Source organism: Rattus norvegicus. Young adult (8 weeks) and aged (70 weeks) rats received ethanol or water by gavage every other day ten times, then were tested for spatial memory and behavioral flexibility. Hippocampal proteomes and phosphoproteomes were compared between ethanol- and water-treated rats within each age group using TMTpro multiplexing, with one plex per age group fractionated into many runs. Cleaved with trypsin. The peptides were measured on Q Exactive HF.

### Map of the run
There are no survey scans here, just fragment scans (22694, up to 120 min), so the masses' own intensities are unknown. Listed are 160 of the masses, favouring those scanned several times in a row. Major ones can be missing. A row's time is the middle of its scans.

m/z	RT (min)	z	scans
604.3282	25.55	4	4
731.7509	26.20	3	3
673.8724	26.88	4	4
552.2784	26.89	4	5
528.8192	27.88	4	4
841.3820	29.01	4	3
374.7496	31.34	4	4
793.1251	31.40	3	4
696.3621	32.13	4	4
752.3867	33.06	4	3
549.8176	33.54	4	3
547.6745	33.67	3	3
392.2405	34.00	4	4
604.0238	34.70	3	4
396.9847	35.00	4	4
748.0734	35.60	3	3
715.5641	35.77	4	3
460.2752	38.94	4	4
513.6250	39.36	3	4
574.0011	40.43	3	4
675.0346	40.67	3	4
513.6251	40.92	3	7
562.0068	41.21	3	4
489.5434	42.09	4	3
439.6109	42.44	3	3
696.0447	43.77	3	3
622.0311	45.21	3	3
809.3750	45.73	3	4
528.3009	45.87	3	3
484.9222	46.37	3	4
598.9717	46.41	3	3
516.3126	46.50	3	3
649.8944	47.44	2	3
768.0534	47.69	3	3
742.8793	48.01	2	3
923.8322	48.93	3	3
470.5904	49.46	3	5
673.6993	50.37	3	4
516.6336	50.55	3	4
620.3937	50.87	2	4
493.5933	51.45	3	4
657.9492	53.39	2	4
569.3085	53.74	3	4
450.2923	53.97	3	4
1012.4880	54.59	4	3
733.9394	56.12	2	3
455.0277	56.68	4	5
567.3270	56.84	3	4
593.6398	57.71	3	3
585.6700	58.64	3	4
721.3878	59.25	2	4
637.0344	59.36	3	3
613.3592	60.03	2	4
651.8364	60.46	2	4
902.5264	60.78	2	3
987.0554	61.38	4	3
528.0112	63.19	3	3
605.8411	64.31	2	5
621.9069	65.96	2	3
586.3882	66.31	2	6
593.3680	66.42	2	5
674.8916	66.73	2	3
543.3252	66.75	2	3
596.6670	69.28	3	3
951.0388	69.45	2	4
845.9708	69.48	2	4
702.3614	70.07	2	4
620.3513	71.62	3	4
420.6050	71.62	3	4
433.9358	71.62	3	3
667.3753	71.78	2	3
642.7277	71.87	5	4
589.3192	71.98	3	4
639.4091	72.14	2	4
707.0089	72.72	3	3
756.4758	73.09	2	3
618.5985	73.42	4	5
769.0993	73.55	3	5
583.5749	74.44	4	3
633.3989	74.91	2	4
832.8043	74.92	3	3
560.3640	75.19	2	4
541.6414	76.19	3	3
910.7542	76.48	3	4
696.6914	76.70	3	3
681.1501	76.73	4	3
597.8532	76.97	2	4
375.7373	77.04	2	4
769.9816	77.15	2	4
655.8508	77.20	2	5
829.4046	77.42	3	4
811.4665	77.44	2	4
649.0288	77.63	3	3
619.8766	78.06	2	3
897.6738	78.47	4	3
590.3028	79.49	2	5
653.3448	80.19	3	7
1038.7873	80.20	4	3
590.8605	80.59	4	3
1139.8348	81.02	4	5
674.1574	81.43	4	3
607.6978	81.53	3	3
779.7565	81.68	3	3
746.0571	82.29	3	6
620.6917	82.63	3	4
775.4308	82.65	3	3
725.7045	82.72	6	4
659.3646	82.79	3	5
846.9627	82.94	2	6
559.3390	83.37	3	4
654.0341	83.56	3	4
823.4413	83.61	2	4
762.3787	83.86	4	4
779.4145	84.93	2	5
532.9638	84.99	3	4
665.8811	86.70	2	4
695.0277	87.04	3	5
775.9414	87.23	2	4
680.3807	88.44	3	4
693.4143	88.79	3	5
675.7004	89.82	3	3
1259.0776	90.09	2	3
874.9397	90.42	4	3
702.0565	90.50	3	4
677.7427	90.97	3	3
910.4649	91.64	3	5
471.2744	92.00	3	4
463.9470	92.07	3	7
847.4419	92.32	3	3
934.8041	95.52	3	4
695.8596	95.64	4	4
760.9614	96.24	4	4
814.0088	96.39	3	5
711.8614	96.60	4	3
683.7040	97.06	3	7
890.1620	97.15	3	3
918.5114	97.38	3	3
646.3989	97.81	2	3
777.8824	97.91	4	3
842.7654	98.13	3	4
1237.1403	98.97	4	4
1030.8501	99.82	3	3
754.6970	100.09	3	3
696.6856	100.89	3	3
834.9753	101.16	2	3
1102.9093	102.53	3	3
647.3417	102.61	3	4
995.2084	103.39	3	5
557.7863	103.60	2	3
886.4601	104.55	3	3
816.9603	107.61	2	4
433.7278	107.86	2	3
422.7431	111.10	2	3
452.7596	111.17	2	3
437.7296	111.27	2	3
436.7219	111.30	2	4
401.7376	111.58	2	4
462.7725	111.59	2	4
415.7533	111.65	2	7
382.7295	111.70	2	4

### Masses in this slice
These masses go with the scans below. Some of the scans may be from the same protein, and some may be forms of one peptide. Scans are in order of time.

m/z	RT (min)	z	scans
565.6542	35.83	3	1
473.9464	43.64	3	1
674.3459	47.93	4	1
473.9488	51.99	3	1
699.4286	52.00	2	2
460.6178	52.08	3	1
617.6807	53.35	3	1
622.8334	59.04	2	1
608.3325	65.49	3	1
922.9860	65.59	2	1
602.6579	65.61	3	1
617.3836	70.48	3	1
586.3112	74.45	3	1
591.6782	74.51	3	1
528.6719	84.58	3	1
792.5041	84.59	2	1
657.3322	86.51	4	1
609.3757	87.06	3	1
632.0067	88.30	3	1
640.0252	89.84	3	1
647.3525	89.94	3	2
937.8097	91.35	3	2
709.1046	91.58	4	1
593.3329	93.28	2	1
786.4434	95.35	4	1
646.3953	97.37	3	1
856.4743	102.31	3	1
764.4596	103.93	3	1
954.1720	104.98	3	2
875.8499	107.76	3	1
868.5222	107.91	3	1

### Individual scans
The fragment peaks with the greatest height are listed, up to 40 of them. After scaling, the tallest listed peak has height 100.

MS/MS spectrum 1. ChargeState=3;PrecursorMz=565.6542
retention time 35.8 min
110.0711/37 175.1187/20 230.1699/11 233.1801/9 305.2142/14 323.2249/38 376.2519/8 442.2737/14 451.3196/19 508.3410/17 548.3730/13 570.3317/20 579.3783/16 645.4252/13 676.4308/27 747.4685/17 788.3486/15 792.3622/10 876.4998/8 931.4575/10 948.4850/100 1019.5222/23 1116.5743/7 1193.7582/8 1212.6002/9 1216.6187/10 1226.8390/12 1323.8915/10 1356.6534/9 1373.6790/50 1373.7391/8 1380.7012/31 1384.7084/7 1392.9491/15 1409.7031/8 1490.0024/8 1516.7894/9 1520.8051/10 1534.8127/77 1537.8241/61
Peak assignments: 451.3196 y1, 508.3410 y2, 579.3783 y3, 676.4308 y4, 747.4685 y5, 948.4850 b5, 1019.5222 b6, 1116.5743 b7, 1216.6187 y9-18, 931.4575 b5-17, 305.2142 intact tag
Candidate sequences:
1. [TMTpro]-RGEWDAPAGK[TMTpro] (very strong, 99%)

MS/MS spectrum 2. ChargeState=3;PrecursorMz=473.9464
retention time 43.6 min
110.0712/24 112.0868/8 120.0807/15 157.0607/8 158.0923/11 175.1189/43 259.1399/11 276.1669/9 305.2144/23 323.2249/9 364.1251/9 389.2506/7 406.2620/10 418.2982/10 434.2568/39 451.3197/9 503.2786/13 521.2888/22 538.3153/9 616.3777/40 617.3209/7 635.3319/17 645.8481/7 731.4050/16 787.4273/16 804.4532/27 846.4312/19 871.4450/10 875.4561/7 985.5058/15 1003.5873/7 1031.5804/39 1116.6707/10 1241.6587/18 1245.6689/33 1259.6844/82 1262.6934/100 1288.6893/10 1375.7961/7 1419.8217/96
Peak assignments: 175.1189 y1, 276.1669 y2, 389.2506 y3, 616.3777 y5, 731.4050 y6, 846.4312 y7, 418.2982 b1, 804.4532 b4, 1031.5804 b6, 158.0923 y1-17, 259.1399 y2-17, 985.5058 y8-17, 787.4273 b4-17, 1003.5873 a6, 1419.8217 precursor, 112.0868 immonium R-17, 305.2144 intact tag
Candidate sequences:
1. [TMTpro]-LRDDLNITR (very strong, 99%)

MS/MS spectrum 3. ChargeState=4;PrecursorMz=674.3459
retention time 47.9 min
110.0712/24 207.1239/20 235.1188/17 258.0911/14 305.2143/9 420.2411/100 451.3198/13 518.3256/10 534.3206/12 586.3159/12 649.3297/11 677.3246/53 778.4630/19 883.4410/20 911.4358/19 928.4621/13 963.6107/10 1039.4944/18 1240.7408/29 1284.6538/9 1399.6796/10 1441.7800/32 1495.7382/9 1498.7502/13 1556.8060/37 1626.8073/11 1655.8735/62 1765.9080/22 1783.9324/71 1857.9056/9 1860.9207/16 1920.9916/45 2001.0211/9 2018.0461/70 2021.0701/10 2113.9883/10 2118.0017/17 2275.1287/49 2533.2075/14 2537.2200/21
Peak assignments: 451.3198 y1, 778.4630 y4, 1441.7800 y9, 1556.8060 y10, 1655.8735 y11, 1783.9324 y12, 1920.9916 y13, 2018.0461 y14, 2275.1287 y16, 420.2411 b1, 677.3246 b3, 911.4358 b5, 1039.4944 b6, 1765.9080 y12-18, 2001.0211 y14-17, 649.3297 a3, 883.4410 a5, 207.1239 internal PH-28, 235.1188 internal PH, 258.0911 internal PC[Carbamidomethyl], 110.0712 immonium H, 305.2143 intact tag
Candidate sequences:
1. [TMTpro]-DPC[Carbamidomethyl]PHQVDC[Carbamidomethyl]FLSRPTEK[TMTpro] (very strong, 99%)

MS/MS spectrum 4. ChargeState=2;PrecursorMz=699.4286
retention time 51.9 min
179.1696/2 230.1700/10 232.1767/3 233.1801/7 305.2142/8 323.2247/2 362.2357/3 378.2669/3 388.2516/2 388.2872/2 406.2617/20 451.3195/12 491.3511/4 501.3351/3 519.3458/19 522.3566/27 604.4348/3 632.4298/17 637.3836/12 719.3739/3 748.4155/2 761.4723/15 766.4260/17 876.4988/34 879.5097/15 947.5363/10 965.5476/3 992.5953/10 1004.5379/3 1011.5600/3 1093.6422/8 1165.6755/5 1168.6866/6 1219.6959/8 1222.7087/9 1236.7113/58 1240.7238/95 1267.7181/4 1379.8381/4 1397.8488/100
Peak assignments: 451.3195 y1, 522.3566 y2, 637.3836 y3, 766.4260 y4, 879.5097 y5, 992.5953 y6, 406.2617 b1, 519.3458 b2, 632.4298 b3, 761.4723 b4, 876.4988 b5, 947.5363 b6, 748.4155 y4-18, 501.3351 b2-18, 378.2669 a1, 491.3511 a2, 604.4348 a3, 1397.8488 precursor, 305.2142 intact tag
Candidate sequences:
1. [TMTpro]-TIIEDAK[TMTpro] (very strong, 99%)

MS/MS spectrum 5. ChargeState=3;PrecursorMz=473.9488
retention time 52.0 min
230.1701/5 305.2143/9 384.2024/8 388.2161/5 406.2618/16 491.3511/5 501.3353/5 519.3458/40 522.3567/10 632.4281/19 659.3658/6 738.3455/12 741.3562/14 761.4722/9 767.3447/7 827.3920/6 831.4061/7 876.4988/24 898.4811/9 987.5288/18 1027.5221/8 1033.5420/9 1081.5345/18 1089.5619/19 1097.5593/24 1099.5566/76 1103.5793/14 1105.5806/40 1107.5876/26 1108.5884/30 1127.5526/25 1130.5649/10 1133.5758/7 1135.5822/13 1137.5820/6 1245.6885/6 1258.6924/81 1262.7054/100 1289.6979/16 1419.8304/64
Peak assignments: 522.3567 y2, 659.3658 y3, 406.2618 b1, 519.3458 b2, 632.4281 b3, 761.4722 b4, 898.4811 b5, 501.3353 b2-18, 491.3511 a2, 1419.8304 precursor, 305.2143 intact tag
Candidate sequences:
1. [TMTpro]-TIIEDAK[TMTpro] + a sodium ion in place of a proton (+21.982 Da) (site open) (weak, 40%)

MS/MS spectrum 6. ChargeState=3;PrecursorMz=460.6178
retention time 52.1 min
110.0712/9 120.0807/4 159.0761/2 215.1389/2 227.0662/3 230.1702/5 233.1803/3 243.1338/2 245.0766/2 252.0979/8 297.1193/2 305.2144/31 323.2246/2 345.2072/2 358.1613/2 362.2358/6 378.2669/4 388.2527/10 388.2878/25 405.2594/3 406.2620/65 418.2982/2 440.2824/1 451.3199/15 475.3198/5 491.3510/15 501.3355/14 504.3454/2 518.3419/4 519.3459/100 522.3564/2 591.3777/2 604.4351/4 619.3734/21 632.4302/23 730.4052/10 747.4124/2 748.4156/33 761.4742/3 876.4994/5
Compared with scan 4, the neutral mass is about 18.01 Da lighter. The peaks in common include scan 4's b1, b2, b3, b4, y1 and y2. Shifted by that mass: that scan's y3 to 619.3734, y4 to 748.4156.
Peak assignments: 451.3199 y1, 522.3564 y2, 619.3734 y3, 748.4156 y4, 406.2620 b1, 519.3459 b2, 632.4302 b3, 761.4742 b4, 504.3454 y2-18, 730.4052 y4-18, 501.3355 b2-18, 378.2669 a1, 491.3510 a2, 604.4351 a3, 215.1389 internal IE-28, 227.0662 internal ED[Dehydrated], 243.1338 internal IE, 305.2144 intact tag
Candidate sequences:
1. [TMTpro]-TIIED[Dehydrated]AK[TMTpro] (moderate, 80%)

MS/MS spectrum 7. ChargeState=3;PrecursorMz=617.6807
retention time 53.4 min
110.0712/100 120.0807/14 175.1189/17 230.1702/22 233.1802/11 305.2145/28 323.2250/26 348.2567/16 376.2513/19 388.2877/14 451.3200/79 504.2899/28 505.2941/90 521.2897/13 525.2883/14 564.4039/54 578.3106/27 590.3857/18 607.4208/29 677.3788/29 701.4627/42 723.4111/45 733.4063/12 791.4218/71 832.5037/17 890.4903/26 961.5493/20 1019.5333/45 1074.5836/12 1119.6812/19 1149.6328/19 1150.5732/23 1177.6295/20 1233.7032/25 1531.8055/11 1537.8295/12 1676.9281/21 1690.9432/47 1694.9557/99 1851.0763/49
Peak assignments: 451.3200 y1, 564.4039 y2, 701.4627 y3, 832.5037 y4, 961.5493 y5, 521.2897 b2, 578.3106 b3, 677.3788 b4, 791.4218 b5, 890.4903 b6, 1019.5333 b7, 1150.5732 b8, 110.0712 immonium H, 305.2145 intact tag
Candidate sequences:
1. [TMTpro]-TDGVNVEMHLK[TMTpro] (very strong, 99%)

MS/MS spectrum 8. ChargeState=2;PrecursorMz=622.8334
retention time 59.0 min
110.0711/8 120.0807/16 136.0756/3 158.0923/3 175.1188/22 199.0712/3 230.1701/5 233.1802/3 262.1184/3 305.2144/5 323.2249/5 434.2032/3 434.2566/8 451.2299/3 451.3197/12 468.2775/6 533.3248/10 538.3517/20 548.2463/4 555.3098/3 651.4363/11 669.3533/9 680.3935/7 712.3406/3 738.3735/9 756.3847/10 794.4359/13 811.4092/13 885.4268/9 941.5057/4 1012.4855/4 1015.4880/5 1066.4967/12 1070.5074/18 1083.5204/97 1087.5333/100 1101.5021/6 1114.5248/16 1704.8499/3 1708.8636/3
Peak assignments: 175.1188 y1, 451.2299 y3, 712.3406 y5, 811.4092 y6, 434.2566 b1, 533.3248 b2, 680.3935 b3, 794.4359 b4, 941.5057 b5, 158.0923 y1-17, 434.2032 y3-17, 548.2463 y4-17, 120.0807 immonium F, 305.2144 intact tag
Candidate sequences:
1. [TMTpro]-EVFNFER (very strong, 99%)
Probable co-eluting peptide: [TMTpro]-YSNSEESLLSK[TMTpro] (3+, m/z 622.34): 451.3197 y1, 538.3517 y2, 555.3098 b2, 651.4363 y3, 669.3533 b3, 756.3847 b4, 885.4268 b5, 1101.5021 b7

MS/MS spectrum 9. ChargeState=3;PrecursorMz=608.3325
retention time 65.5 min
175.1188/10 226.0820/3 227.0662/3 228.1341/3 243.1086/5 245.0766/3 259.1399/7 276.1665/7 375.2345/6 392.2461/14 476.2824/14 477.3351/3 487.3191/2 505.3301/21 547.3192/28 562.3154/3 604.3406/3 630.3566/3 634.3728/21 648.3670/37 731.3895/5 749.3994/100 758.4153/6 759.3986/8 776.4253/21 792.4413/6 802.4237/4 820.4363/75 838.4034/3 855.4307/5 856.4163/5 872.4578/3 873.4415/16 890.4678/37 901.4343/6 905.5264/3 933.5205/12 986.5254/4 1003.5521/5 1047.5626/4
Peak assignments: 175.1188 y1, 276.1665 y2, 375.2345 y3, 476.2824 y4, 547.3192 y5, 648.3670 y6, 776.4253 y7, 890.4678 y8, 1003.5521 y9, 392.2461 b1, 505.3301 b2, 634.3728 b3, 749.3994 b4, 820.4363 b5, 933.5205 b6, 1047.5626 b7, 259.1399 y2-17, 630.3566 y6-18, 758.4153 y7-18, 759.3986 y7-17, 872.4578 y8-18, 873.4415 y8-17, 986.5254 y9-17, 487.3191 b2-18, 731.3895 b4-18, 802.4237 b5-18, 477.3351 a2, 792.4413 a5, 905.5264 a6, 227.0662 internal ED-18, 228.1341 internal LN, 243.1086 internal NQ, 245.0766 internal ED
Candidate sequences:
1. [TMTpro]-SLEDALNQTATVTR (very strong, 99%)

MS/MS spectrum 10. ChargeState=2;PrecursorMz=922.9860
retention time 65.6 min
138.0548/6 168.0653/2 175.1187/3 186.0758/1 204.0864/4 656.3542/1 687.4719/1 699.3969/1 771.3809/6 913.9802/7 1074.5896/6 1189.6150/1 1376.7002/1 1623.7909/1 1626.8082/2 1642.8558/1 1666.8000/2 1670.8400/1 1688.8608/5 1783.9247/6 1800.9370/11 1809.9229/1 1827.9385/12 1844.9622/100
Peak assignments: 175.1187 y1, 1074.5896 y10, 1189.6150 y11, 656.3542 b3, 771.3809 b4, 1670.8400 b13, 1642.8558 a13, 913.9802 precursor-18^2, 1844.9622 precursor
Candidate sequences:
1. [TMTpro]-SLEDALNQTATVTR plus a sodium ion in place of a proton (+21.982 Da), site not determined (weak, 40%)

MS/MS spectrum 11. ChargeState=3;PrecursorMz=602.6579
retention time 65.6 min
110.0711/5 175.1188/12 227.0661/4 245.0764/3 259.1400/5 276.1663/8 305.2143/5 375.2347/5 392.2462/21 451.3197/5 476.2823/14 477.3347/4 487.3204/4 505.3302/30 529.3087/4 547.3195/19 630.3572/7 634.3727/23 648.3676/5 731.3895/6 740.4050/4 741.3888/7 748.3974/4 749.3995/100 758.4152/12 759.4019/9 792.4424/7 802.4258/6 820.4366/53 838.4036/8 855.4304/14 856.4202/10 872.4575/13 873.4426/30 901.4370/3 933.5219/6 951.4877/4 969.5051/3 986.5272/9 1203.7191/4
Peak assignments: 175.1188 y1, 276.1663 y2, 375.2347 y3, 476.2823 y4, 547.3195 y5, 648.3676 y6, 759.4019 y7, 873.4426 y8, 986.5272 y9, 392.2462 b1, 505.3302 b2, 634.3727 b3, 749.3995 b4, 820.4366 b5, 933.5219 b6, 259.1400 y2-17, 529.3087 y5-18, 630.3572 y6-18, 741.3888 y7-18, 855.4304 y8-18, 856.4202 y8-17, 969.5051 y9-17, 487.3204 b2-18, 731.3895 b4-18, 802.4258 b5-18, 477.3347 a2, 792.4424 a5, 227.0661 internal ED-18, 245.0764 internal ED, 305.2143 intact tag
Candidate sequences:
1. [TMTpro]-SLEDALNQ[Ammonia-loss]TATVTR (weak, 40%)
2. [TMTpro]-SLEDALN[Ammonia-loss]QTATVTR (very weak, 35%)
Positional isomers that this scan does not fully resolve.

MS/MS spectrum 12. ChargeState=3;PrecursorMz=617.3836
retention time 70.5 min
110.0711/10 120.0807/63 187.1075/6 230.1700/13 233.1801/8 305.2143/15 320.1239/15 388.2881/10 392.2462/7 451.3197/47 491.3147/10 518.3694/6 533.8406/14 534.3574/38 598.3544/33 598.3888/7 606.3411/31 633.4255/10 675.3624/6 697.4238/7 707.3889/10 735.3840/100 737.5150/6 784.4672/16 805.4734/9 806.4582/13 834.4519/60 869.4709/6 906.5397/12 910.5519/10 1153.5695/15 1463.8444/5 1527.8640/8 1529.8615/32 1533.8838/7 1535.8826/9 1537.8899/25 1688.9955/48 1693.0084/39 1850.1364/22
Peak assignments: 451.3197 y1, 598.3888 y2, 784.4672 y3, 737.5150 b1, 533.8406 b4^2, 1850.1364 precursor, 120.0807 immonium F, 305.2143 intact tag
Candidate sequences:
1. [TMTpro]-K[TMTpro]LTDWFK[TMTpro] (very strong, 99%)

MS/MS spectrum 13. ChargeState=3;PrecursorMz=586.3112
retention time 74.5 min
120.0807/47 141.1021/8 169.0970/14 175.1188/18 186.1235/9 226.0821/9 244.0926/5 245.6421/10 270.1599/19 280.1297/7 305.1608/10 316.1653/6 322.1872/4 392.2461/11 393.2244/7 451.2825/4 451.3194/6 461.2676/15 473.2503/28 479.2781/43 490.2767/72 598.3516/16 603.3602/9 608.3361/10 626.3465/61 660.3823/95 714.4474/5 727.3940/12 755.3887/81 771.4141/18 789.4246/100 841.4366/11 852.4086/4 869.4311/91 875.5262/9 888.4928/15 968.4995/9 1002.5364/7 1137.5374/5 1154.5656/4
Peak assignments: 175.1188 y1, 322.1872 y2, 393.2244 y3, 490.2767 y4, 245.6421 y4^2, 603.3602 y5, 660.3823 y6, 789.4246 y7, 888.4928 y8, 1002.5364 y9, 392.2461 b1, 479.2781 b2, 626.3465 b3, 755.3887 b4, 869.4311 b5, 968.4995 b6, 1154.5656 b8, 305.1608 y2-17, 473.2503 y4-17, 771.4141 y7-18, 461.2676 b2-18, 608.3361 b3-18, 852.4086 b5-17, 1137.5374 b8-17, 451.2825 a2, 598.3516 a3, 727.3940 a4, 841.4366 a5, 141.1021 internal PA-28, 169.0970 internal PA, 226.0821 internal EN-18, 244.0926 internal EN, 316.1653 internal PAF, 120.0807 immonium F
Candidate sequences:
1. [TMTpro]-SSFENVEGLPAFR (very strong, 99%)

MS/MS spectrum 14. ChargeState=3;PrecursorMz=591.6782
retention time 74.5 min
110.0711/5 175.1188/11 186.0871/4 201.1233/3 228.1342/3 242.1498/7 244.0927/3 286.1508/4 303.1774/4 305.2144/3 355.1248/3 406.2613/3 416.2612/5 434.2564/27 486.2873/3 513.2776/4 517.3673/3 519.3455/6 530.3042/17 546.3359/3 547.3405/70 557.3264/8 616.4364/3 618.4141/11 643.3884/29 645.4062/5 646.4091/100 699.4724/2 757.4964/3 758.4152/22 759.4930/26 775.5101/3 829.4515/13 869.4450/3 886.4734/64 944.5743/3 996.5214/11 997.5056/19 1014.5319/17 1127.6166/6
Peak assignments: 175.1188 y1, 303.1774 y2, 416.2612 y3, 530.3042 y4, 643.3884 y5, 758.4152 y6, 829.4515 y7, 886.4734 y8, 1014.5319 y9, 1127.6166 y10, 434.2564 b1, 547.3405 b2, 646.4091 b3, 759.4930 b4, 944.5743 b6, 286.1508 y2-17, 513.2776 y4-17, 869.4450 y8-17, 996.5214 y9-18, 997.5056 y9-17, 406.2613 a1, 519.3455 a2, 618.4141 a3, 186.0871 internal QG, 228.1342 internal IN, 242.1498 internal LQ, 244.0927 internal GAD, 305.2144 intact tag
Candidate sequences:
1. [TMTpro]-ELVLQGADINLQR (very strong, 99%)

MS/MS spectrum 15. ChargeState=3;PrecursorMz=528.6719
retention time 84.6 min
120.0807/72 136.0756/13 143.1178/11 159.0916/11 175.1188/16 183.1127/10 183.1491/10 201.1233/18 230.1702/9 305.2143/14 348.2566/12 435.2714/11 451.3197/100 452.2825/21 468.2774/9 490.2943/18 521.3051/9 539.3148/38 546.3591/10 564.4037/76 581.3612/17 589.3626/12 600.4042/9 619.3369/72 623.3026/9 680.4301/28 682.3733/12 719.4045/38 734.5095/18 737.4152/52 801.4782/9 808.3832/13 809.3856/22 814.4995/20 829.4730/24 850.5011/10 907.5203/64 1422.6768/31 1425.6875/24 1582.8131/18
Peak assignments: 451.3197 y1, 564.4037 y2, 734.5095 y4, 452.2825 b1, 539.3148 b2, 737.4152 b4, 850.5011 b5, 907.5203 b6, 521.3051 b2-18, 719.4045 b4-18, 120.0807 immonium F, 305.2143 intact tag
Candidate sequences:
1. [TMTpro]-FSPTLGILK[TMTpro] (very strong, 99%)

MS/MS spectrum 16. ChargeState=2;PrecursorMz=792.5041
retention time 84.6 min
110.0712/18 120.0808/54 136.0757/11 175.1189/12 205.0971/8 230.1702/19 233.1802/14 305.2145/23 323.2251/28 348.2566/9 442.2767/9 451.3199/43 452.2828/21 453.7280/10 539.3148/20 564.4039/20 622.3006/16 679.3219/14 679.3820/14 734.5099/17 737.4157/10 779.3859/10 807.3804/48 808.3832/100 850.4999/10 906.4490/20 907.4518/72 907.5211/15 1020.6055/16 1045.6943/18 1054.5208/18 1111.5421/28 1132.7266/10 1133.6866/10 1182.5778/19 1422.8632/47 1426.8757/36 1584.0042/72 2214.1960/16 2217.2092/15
Same neutral mass as scan 15, at another charge and at about the same time. Recurring here: scan 15's b1, b2, b4, b5, b6, y1, y2 and y4.
Peak assignments: 451.3199 y1, 564.4039 y2, 734.5099 y4, 1045.6943 y7, 1132.7266 y8, 452.2828 b1, 539.3148 b2, 737.4157 b4, 850.4999 b5, 907.5211 b6, 1020.6055 b7, 1133.6866 b8, 1584.0042 precursor, 120.0808 immonium F, 305.2145 intact tag
Candidate sequences:
1. [TMTpro]-FSPTLGILK[TMTpro] (very strong, 99%)

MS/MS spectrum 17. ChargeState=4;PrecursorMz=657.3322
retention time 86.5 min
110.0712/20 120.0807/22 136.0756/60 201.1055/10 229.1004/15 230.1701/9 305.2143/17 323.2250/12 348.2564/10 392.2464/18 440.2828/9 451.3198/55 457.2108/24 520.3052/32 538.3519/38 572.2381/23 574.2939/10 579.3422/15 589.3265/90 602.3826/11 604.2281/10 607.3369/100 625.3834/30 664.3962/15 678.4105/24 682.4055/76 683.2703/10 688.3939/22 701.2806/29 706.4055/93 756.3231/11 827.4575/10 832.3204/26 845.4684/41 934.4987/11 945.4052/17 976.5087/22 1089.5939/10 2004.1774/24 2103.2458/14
Peak assignments: 451.3198 y1, 538.3519 y2, 625.3834 y3, 682.4055 y4, 845.4684 y5, 976.5087 y6, 1089.5939 y7, 392.2464 b1, 520.3052 b2, 607.3369 b3, 706.4055 b4, 934.4987 b6, 664.3962 y4-18, 827.4575 y5-18, 589.3265 b3-18, 688.3939 b4-18, 579.3422 a3, 678.4105 a4, 201.1055 internal PM-28, 229.1004 internal PM, 457.2108 internal PMLD, 572.2381 internal PMLDD, 701.2806 internal PMLDDE, 136.0756 immonium Y, 305.2143 intact tag
Candidate sequences:
1. [TMTpro]-SQSVPMLDDEMLMYGSSK[TMTpro] (very strong, 99%)

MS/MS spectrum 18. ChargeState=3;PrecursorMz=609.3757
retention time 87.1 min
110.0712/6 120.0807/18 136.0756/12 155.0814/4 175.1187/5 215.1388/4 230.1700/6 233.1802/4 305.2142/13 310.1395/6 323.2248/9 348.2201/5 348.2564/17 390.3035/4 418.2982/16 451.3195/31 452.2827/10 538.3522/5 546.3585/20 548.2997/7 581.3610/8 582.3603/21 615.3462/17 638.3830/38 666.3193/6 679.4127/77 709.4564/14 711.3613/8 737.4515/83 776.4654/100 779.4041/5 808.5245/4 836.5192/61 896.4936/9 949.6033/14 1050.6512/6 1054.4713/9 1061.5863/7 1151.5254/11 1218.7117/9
Peak assignments: 451.3195 y1, 582.3603 y2, 679.4127 y3, 776.4654 y4, 418.2982 b1, 581.3610 b2, 638.3830 b3, 737.4515 b4, 836.5192 b5, 949.6033 b6, 1050.6512 b7, 390.3035 a1, 709.4564 a4, 808.5245 a5, 215.1388 internal LT, 136.0756 immonium Y, 305.2142 intact tag
Candidate sequences:
1. [TMTpro]-LYGVVLTPPMK[TMTpro] (very strong, 99%)

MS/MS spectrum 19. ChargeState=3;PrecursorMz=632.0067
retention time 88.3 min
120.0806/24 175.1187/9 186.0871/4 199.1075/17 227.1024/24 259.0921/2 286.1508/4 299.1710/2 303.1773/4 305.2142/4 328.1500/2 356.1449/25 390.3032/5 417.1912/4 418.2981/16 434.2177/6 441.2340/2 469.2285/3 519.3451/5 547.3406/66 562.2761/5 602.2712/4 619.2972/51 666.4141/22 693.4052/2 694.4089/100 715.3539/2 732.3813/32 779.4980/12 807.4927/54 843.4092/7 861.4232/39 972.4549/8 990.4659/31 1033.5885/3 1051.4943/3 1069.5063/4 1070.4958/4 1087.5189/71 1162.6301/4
Peak assignments: 175.1187 y1, 303.1773 y2, 434.2177 y3, 562.2761 y4, 619.2972 y5, 732.3813 y6, 861.4232 y7, 990.4659 y8, 1087.5189 y9, 418.2981 b1, 547.3406 b2, 694.4089 b3, 807.4927 b4, 1033.5885 b6, 1162.6301 b7, 286.1508 y2-17, 417.1912 y3-17, 602.2712 y5-17, 715.3539 y6-17, 843.4092 y7-18, 972.4549 y8-18, 1069.5063 y9-18, 1070.4958 y9-17, 390.3032 a1, 519.3451 a2, 666.4141 a3, 779.4980 a4, 186.0871 internal GQ, 199.1075 internal PE-28, 227.1024 internal PE, 259.0921 internal EE, 299.1710 internal IGQ, 356.1449 internal PEE, 469.2285 internal LPEE, 120.0806 immonium F, 305.2142 intact tag
Candidate sequences:
1. [TMTpro]-LEFLPEEIGQMQR (very strong, 99%)

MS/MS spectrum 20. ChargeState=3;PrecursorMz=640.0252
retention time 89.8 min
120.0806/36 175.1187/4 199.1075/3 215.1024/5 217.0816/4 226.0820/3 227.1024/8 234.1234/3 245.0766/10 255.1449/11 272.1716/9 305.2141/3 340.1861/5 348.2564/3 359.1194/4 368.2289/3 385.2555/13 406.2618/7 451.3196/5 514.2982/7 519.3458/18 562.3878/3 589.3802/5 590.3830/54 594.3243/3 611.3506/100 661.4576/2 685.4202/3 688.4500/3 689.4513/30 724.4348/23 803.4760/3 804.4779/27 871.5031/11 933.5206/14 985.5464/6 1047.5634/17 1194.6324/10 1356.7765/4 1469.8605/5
Peak assignments: 175.1187 y1, 272.1716 y2, 385.2555 y3, 514.2982 y4, 611.3506 y5, 724.4348 y6, 871.5031 y7, 985.5464 y8, 406.2618 b1, 519.3458 b2, 590.3830 b3, 689.4513 b4, 804.4779 b5, 933.5206 b6, 1047.5634 b7, 1194.6324 b8, 255.1449 y2-17, 368.2289 y3-17, 594.3243 y5-17, 562.3878 a3, 661.4576 a4, 199.1075 internal PE-28, 215.1024 internal VD, 217.0816 internal DE-28, 227.1024 internal PE, 245.0766 internal DE, 340.1861 internal LPE, 359.1194 internal DEN, 120.0806 immonium F, 305.2141 intact tag
Candidate sequences:
1. [TMTpro]-TLAVDENFLPELPR (very strong, 99%)

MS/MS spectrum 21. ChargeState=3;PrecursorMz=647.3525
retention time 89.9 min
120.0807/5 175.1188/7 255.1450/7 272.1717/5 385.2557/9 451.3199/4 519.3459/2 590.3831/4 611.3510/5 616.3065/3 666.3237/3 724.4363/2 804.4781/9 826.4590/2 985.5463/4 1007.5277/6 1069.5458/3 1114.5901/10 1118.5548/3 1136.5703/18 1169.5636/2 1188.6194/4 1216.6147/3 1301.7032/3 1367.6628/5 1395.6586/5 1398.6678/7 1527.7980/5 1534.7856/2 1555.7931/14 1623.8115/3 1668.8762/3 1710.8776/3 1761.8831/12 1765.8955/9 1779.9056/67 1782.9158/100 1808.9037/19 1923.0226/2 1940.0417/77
Relative to scan 20, the neutral mass is about 21.98 Da heavier. Recurring here: scan 20's b3, b5, y1, y2, y3, y5, y6 and y8. Moved by the same mass: that scan's b7 to 1069.5458, b8 to 1216.6147.
Peak assignments: 175.1188 y1, 272.1717 y2, 385.2557 y3, 611.3510 y5, 724.4363 y6, 985.5463 y8, 1136.5703 y9, 1534.7856 y13, 519.3459 b2, 590.3831 b3, 804.4781 b5, 1069.5458 b7, 1216.6147 b8, 1555.7931 b11, 1668.8762 b12, 255.1450 y2-17, 1118.5548 y9-18, 1188.6194 a8, 1527.7980 a11, 1940.0417 precursor, 120.0807 immonium F
Candidate sequences:
1. [TMTpro]-TLAVDENFLPELPR + a sodium ion in place of a proton (+21.982 Da) (site open) (strong, 90%)

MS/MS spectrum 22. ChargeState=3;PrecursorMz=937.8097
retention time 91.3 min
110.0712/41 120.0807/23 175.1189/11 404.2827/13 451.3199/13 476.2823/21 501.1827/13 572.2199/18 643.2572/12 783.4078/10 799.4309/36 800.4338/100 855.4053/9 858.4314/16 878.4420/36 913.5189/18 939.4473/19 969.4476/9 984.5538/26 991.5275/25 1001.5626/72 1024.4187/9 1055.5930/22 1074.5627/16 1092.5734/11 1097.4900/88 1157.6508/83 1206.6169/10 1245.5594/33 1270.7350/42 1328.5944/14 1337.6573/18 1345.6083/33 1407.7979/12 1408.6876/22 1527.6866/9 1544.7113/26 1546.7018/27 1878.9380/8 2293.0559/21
Peak assignments: 175.1189 y1, 476.2823 y4, 799.4309 y7, 404.2827 b1, 120.0807 immonium F
Candidate sequences:
1. [TMTpro]-VSC[Carbamidomethyl]SDNEFTQALTAAIPPESLTR (weak, 60%)

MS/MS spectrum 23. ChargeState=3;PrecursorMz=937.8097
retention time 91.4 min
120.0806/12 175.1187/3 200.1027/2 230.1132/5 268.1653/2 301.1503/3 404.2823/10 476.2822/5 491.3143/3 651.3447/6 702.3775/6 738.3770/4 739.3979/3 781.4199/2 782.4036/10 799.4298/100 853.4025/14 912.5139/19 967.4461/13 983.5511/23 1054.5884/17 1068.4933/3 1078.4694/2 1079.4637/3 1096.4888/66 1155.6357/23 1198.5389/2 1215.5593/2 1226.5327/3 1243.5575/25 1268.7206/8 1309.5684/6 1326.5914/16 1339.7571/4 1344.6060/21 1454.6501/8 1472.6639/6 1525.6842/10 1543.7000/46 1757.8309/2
Peak assignments: 175.1187 y1, 476.2822 y4, 702.3775 y6, 799.4298 y7, 912.5139 y8, 983.5511 y9, 1054.5884 y10, 1155.6357 y11, 1268.7206 y12, 1339.7571 y13, 404.2823 b1, 491.3143 b2, 651.3447 b3, 738.3770 b4, 853.4025 b5, 967.4461 b6, 1096.4888 b7, 1243.5575 b8, 1344.6060 b9, 1472.6639 b10, 1543.7000 b11, 1757.8309 b13, 781.4199 y7-18, 782.4036 y7-17, 1078.4694 b7-18, 1079.4637 b7-17, 1226.5327 b8-17, 1326.5914 b9-18, 1454.6501 b10-18, 1525.6842 b11-18, 1068.4933 a7, 1215.5593 a8, 200.1027 internal QA, 230.1132 internal TQ, 301.1503 internal TQA, 120.0806 immonium F
Candidate sequences:
1. [TMTpro]-VSC[Carbamidomethyl]SDNEFTQALTAAIPPESLTR (very strong, 99%)

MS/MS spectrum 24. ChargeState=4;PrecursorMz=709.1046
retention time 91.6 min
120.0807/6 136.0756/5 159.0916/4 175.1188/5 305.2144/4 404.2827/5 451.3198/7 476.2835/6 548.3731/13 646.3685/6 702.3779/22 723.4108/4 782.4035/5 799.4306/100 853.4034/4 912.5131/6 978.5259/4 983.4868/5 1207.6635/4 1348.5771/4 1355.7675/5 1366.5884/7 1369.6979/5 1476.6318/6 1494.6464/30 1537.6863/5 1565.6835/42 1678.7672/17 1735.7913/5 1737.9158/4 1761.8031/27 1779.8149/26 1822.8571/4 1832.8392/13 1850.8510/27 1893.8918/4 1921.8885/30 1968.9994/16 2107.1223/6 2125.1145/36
Compared with scan 23, the neutral mass is about 21.98 Da heavier. The peaks in common include scan 23's b1, b5, y1, y4, y6, y7 and y8. Moved by the same mass: that scan's b9 to 1366.5884, b10 to 1494.6464, b11 to 1565.6835, b13 to 1779.8149.
Peak assignments: 175.1188 y1, 476.2835 y4, 702.3779 y6, 799.4306 y7, 912.5131 y8, 404.2827 b1, 853.4034 b5, 1366.5884 b9, 1494.6464 b10, 1565.6835 b11, 1678.7672 b12, 1779.8149 b13, 1850.8510 b14, 1921.8885 b15, 782.4035 y7-17, 1348.5771 b9-18, 1476.6318 b10-18, 1761.8031 b13-18, 1832.8392 b14-18, 1537.6863 a11, 1822.8571 a14, 1893.8918 a15, 120.0807 immonium F, 305.2144 intact tag
Candidate sequences:
1. [TMTpro]-VSC[Carbamidomethyl]SDNEFTQALTAAIPPESLTR + a sodium ion in place of a proton (+21.982 Da) (site open) (strong, 90%)

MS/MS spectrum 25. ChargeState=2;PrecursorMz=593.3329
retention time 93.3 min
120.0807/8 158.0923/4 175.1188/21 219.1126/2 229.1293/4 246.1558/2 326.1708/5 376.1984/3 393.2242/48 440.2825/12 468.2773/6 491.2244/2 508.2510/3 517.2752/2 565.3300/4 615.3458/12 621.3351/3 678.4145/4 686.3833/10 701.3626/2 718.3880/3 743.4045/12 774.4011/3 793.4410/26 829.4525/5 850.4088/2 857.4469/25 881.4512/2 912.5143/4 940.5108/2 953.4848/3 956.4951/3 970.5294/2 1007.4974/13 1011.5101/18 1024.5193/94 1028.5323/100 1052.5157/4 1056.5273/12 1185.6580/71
Peak assignments: 175.1188 y1, 246.1558 y2, 393.2242 y3, 508.2510 y4, 621.3351 y5, 718.3880 y6, 468.2773 b1, 565.3300 b2, 678.4145 b3, 793.4410 b4, 940.5108 b5, 158.0923 y1-17, 229.1293 y2-17, 376.1984 y3-17, 491.2244 y4-17, 701.3626 y6-17, 440.2825 a1, 912.5143 a5, 1185.6580 precursor, 326.1708 internal PLD, 120.0807 immonium F
Candidate sequences:
1. [TMTpro]-YPLDFAR (very strong, 99%)

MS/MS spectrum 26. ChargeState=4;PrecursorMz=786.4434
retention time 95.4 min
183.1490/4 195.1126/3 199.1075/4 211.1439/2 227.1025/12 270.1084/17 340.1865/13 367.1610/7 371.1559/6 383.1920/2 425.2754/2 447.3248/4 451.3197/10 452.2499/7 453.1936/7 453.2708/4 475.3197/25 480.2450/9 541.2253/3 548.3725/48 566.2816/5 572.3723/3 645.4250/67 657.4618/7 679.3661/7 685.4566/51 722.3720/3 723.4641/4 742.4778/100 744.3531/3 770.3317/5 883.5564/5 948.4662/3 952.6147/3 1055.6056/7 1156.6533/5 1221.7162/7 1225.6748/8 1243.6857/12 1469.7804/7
Peak assignments: 451.3197 y1, 548.3725 y2, 645.4250 y3, 742.4778 y4, 952.6147 y6, 1221.7162 y9, 475.3197 b2, 572.3723 b3, 685.4566 b4, 883.5564 b6, 1055.6056 b8, 1156.6533 b9, 1243.6857 b10, 1469.7804 b12, 1225.6748 b10-18, 447.3248 a2, 657.4618 a4, 183.1490 internal IP-28, 195.1126 internal PP, 199.1075 internal PT, 211.1439 internal IP, 227.1025 internal PE, 270.1084 internal PGD, 340.1865 internal PEL, 367.1610 internal PGDP, 371.1559 internal PTGD, 383.1920 internal LPGD, 453.2708 internal PELL, 480.2450 internal PGDPL, 566.2816 internal PEPEL, 679.3661 internal PEPELL
Candidate sequences:
1. [TMTpro]-GIPLPTGDTSPEPELLPGDPLPPPK[TMTpro] (very strong, 99%)

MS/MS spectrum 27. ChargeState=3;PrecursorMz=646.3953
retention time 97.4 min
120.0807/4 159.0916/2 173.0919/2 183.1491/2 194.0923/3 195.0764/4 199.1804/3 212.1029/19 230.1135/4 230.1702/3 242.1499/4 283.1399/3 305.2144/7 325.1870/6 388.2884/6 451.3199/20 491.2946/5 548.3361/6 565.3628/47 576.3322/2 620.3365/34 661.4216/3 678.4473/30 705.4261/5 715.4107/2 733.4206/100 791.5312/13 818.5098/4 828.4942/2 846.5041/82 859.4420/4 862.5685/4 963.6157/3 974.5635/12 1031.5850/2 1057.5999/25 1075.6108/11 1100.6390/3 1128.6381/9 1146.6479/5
Peak assignments: 451.3199 y1, 565.3628 y2, 678.4473 y3, 791.5312 y4, 862.5685 y5, 963.6157 y6, 491.2946 b1, 620.3365 b2, 733.4206 b3, 846.5041 b4, 974.5635 b5, 1075.6108 b6, 1146.6479 b7, 548.3361 y2-17, 661.4216 y3-17, 715.4107 b3-18, 828.4942 b4-18, 1057.5999 b6-18, 1128.6381 b7-18, 705.4261 a3, 818.5098 a4, 173.0919 internal TA, 212.1029 internal QT-18, 230.1135 internal QT, 242.1499 internal IQ, 159.0916 immonium W, 305.2144 intact tag
Candidate sequences:
1. [TMTpro]-WELIQTALLNK[TMTpro] (very strong, 99%)

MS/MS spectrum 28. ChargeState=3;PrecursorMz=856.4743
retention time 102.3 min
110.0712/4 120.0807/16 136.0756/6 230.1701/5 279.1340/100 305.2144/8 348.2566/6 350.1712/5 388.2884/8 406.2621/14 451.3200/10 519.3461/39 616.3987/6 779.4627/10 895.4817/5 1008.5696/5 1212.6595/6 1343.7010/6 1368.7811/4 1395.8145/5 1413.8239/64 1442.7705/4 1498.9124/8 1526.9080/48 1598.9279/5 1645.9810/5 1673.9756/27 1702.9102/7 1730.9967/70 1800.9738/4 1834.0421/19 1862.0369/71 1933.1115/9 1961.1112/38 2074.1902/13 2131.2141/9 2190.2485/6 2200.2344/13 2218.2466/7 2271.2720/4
Peak assignments: 279.1340 y2, 350.1712 y3, 406.2621 b1, 519.3461 b2, 616.3987 b3, 779.4627 b4, 1413.8239 b7, 1526.9080 b8, 1673.9756 b9, 1730.9967 b10, 1862.0369 b11, 1961.1112 b12, 2074.1902 b13, 2131.2141 b14, 2218.2466 b15, 1395.8145 b7-18, 2200.2344 b15-18, 2271.2720 b16-18, 1498.9124 a8, 1645.9810 a9, 1834.0421 a11, 1933.1115 a12, 2190.2485 a15, 895.4817 internal PYSDK[TMTpro], 1008.5696 internal PYSDK[TMTpro]L, 120.0807 immonium F, 136.0756 immonium Y, 305.2144 intact tag
Candidate sequences:
1. [TMTpro]-TIPYSDK[TMTpro]LFGMVLGSAPY (very strong, 98%)

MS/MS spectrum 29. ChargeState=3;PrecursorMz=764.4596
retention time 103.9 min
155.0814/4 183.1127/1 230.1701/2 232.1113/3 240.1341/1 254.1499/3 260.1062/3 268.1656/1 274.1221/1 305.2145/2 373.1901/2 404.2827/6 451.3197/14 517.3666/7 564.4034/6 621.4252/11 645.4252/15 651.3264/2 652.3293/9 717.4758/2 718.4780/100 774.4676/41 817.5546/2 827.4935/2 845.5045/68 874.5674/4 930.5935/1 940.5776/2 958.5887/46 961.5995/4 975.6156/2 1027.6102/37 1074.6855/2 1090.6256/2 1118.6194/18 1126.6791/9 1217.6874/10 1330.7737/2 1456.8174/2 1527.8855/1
Peak assignments: 451.3197 y1, 564.4034 y2, 621.4252 y3, 718.4780 y4, 874.5674 y6, 961.5995 y7, 1074.6855 y8, 404.2827 b1, 517.3666 b2, 645.4252 b3, 774.4676 b4, 845.5045 b5, 958.5887 b6, 1118.6194 b7, 1217.6874 b8, 1330.7737 b9, 827.4935 b5-18, 940.5776 b6-18, 1456.8174 b11-18, 930.5935 a6, 1090.6256 a7, 155.0814 internal PG, 232.1113 internal C[Carbamidomethyl]V-28, 254.1499 internal GVP, 260.1062 internal C[Carbamidomethyl]V, 268.1656 internal PGL, 274.1221 internal LC[Carbamidomethyl], 373.1901 internal LC[Carbamidomethyl]V, 305.2145 intact tag
Candidate sequences:
1. [TMTpro]-VLQEALC[Carbamidomethyl]VISGVPGLK[TMTpro] (very strong, 99%)

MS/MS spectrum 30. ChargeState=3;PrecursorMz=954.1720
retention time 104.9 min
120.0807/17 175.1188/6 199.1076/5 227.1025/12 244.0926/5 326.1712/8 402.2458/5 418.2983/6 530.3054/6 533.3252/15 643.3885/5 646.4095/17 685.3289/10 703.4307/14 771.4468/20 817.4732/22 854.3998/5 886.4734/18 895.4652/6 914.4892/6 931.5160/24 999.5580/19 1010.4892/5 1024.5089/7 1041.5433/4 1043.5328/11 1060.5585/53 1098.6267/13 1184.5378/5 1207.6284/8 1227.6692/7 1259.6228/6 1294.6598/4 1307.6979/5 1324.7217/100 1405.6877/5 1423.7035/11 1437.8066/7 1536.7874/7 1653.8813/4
Peak assignments: 175.1188 y1, 402.2458 y3, 530.3054 y4, 643.3885 y5, 771.4468 y6, 886.4734 y7, 999.5580 y8, 1098.6267 y9, 1227.6692 y10, 1324.7217 y11, 1437.8066 y12, 1653.8813 y14, 418.2983 b1, 533.3252 b2, 646.4095 b3, 703.4307 b4, 817.4732 b5, 931.5160 b6, 1060.5585 b7, 1207.6284 b8, 1294.6598 b9, 1423.7035 b10, 1536.7874 b11, 1307.6979 y11-17, 914.4892 b6-17, 1043.5328 b7-17, 1405.6877 b10-18, 199.1076 internal PE-28, 227.1025 internal PE, 244.0926 internal NE, 326.1712 internal PEV, 120.0807 immonium F
Candidate sequences:
1. [TMTpro]-LDLGNNEFSELPEVLDQIQNLR (very strong, 99%)

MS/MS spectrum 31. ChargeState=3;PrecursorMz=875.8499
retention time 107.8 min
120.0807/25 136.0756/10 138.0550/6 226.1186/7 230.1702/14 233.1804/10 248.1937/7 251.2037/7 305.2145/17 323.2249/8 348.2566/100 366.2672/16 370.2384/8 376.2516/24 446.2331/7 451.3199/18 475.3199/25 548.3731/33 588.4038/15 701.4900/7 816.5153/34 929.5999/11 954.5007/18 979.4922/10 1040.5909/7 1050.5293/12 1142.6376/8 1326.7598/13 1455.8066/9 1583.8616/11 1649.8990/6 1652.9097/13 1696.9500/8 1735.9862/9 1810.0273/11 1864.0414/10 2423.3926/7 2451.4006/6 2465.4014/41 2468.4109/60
Peak assignments: 451.3199 y1, 548.3731 y2, 1142.6376 y8, 1326.7598 y10, 1455.8066 y11, 1583.8616 y12, 1696.9500 y13, 1810.0273 y14, 376.2516 b1, 475.3199 b2, 588.4038 b3, 701.4900 b4, 816.5153 b5, 929.5999 b6, 1735.9862 b13, 1864.0414 b15, 348.2566 a1, 305.2145 intact tag
Candidate sequences:
1. [TMTpro]-AVILDLLQEALTEAGLTPK[TMTpro] and a sodium ion in place of a proton (+21.982 Da), position not fixed by the fragments (strong, 90%)

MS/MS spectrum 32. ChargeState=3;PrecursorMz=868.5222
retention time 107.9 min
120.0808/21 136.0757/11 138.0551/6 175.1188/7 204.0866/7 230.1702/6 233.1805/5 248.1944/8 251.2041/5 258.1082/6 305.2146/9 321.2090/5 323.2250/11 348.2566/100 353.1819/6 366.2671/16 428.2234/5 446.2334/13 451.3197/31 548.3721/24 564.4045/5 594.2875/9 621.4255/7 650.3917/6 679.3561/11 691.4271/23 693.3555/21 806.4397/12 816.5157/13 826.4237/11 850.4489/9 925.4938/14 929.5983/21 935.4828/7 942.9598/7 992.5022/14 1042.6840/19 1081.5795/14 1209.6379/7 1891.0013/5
Compared with scan 31, the neutral mass is about 21.98 Da lighter. The peaks in common include scan 31's b5, b6, y1 and y2.
Peak assignments: 451.3197 y1, 548.3721 y2, 816.5157 b5, 929.5983 b6, 1042.6840 b7, 348.2566 a1, 258.1082 internal EAG, 305.2146 intact tag
Candidate sequences:
1. [TMTpro]-AVILDLLQEALTEAGLTPK[TMTpro] (strong, 90%)
Probable co-eluting peptide: [TMTpro]-C[Carbamidomethyl]EVIEGLEDDTAVVALELQGVVFPYFPR (4+, m/z 868.20): 175.1188 y1, 594.2875 b2, 679.3561 y5, 693.3555 b3, 806.4397 b4, 826.4237 y6, 925.4938 y7, 935.4828 b5, 992.5022 b6, 1081.5795 y9, 1209.6379 y10

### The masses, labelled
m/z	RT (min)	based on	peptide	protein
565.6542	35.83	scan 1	[TMTpro]-RGEWDAPAGK[TMTpro]	Tnk2
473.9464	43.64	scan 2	[TMTpro]-LRDDLNITR	Tnk2
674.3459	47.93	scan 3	[TMTpro]-DPC[Carbamidomethyl]PHQVDC[Carbamidomethyl]FLSRPTEK[TMTpro]	Gja1
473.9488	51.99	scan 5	[TMTpro]-TIIEDAK[TMTpro] plus a sodium ion in place of a proton (+21.982 Da), site not determined (only a guess)	Immt, if the peptide is right
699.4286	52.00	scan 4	[TMTpro]-TIIEDAK[TMTpro]	Immt
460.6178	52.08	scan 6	[TMTpro]-TIIED[Dehydrated]AK[TMTpro] (uncertain)	Immt, if the peptide is right
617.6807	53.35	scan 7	[TMTpro]-TDGVNVEMHLK[TMTpro]	Gja1
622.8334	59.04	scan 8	[TMTpro]-EVFNFER	Lrrc7
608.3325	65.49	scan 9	[TMTpro]-SLEDALNQTATVTR	Immt
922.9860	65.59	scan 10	[TMTpro]-SLEDALNQTATVTR with a sodium ion in place of a proton (+21.982 Da); the site is not settled (only a guess)	Immt, if the peptide is right
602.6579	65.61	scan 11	[TMTpro]-SLEDALNQ[Ammonia-loss]TATVTR (only a guess)	Immt, if the peptide is right
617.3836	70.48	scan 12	[TMTpro]-K[TMTpro]LTDWFK[TMTpro]	Gcn1
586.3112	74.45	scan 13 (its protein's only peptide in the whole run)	[TMTpro]-SSFENVEGLPAFR	Scarb2 (rests on one peptide)
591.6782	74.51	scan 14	[TMTpro]-ELVLQGADINLQR	Ankrd29
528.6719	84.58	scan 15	[TMTpro]-FSPTLGILK[TMTpro]	Ankrd29
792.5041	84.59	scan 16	[TMTpro]-FSPTLGILK[TMTpro]	Ankrd29
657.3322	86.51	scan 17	[TMTpro]-SQSVPMLDDEMLMYGSSK[TMTpro]	Lrrc7
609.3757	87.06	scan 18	[TMTpro]-LYGVVLTPPMK[TMTpro]	Tnk2
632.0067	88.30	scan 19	[TMTpro]-LEFLPEEIGQMQR	Lrrc7
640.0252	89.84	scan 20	[TMTpro]-TLAVDENFLPELPR	Lrrc7
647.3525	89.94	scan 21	[TMTpro]-TLAVDENFLPELPR plus a sodium ion in place of a proton (+21.982 Da), site not determined	Lrrc7
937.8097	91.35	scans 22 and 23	[TMTpro]-VSC[Carbamidomethyl]SDNEFTQALTAAIPPESLTR	Immt
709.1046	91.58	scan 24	[TMTpro]-VSC[Carbamidomethyl]SDNEFTQALTAAIPPESLTR plus a sodium ion in place of a proton (+21.982 Da), site not determined	Immt
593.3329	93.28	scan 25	[TMTpro]-YPLDFAR	Slc25a4 (or a close relative)
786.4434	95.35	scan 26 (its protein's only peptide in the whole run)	[TMTpro]-GIPLPTGDTSPEPELLPGDPLPPPK[TMTpro]	Eif3g (rests on one peptide)
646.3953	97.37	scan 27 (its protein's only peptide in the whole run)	[TMTpro]-WELIQTALLNK[TMTpro]	Parg (rests on one peptide)
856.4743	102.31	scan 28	[TMTpro]-TIPYSDK[TMTpro]LFGMVLGSAPY	Immt
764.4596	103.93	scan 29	[TMTpro]-VLQEALC[Carbamidomethyl]VISGVPGLK[TMTpro]	Gcn1
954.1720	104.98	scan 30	[TMTpro]-LDLGNNEFSELPEVLDQIQNLR	Lrrc7
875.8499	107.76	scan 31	[TMTpro]-AVILDLLQEALTEAGLTPK[TMTpro] plus a sodium ion in place of a proton (+21.982 Da), site not determined	Osgep
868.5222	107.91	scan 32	[TMTpro]-AVILDLLQEALTEAGLTPK[TMTpro]	Osgep

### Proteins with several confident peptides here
- Scans 1, 2 and 18: 3 peptides of Activated CDC42 kinase 1 (Tnk2, Q5U2X5). These scans cover residues 26-34, 142-151 and 192-202 of its 1040 residues.
- Scans 3 and 7: 2 peptides of Gap junction alpha-1 protein (Gja1, P08050). These scans cover residues 118-128 and 190-206 of its 382 residues.
- Scans 4, 9, 23, 24 and 28: 4 peptides of MICOS complex subunit Mic60 (Immt, Q3KR86). These scans cover residues 78-95, 175-188, 259-265 and 553-575 of its 609 residues. Scans 5, 6, 10, 11 and 22 may belong here too.
- Scans 8, 17, 19, 20, 21 and 30: 5 peptides of Leucine-rich repeat-containing protein 7 (Lrrc7, P70587). These scans cover residues 40-46, 189-210, 326-339, 357-369 and 997-1014 of its 1490 residues.
- Scans 12 and 29: 2 peptides of Stalled ribosome sensor GCN1 (Gcn1, F1LRI5). These scans cover residues 424-430 and 642-657 of its 2671 residues.
- Scans 14, 15 and 16: 2 peptides of Ankyrin repeat domain 29 (Ankrd29, A0A8I6A693). These scans cover residues 64-76 and 233-241 of its 309 residues.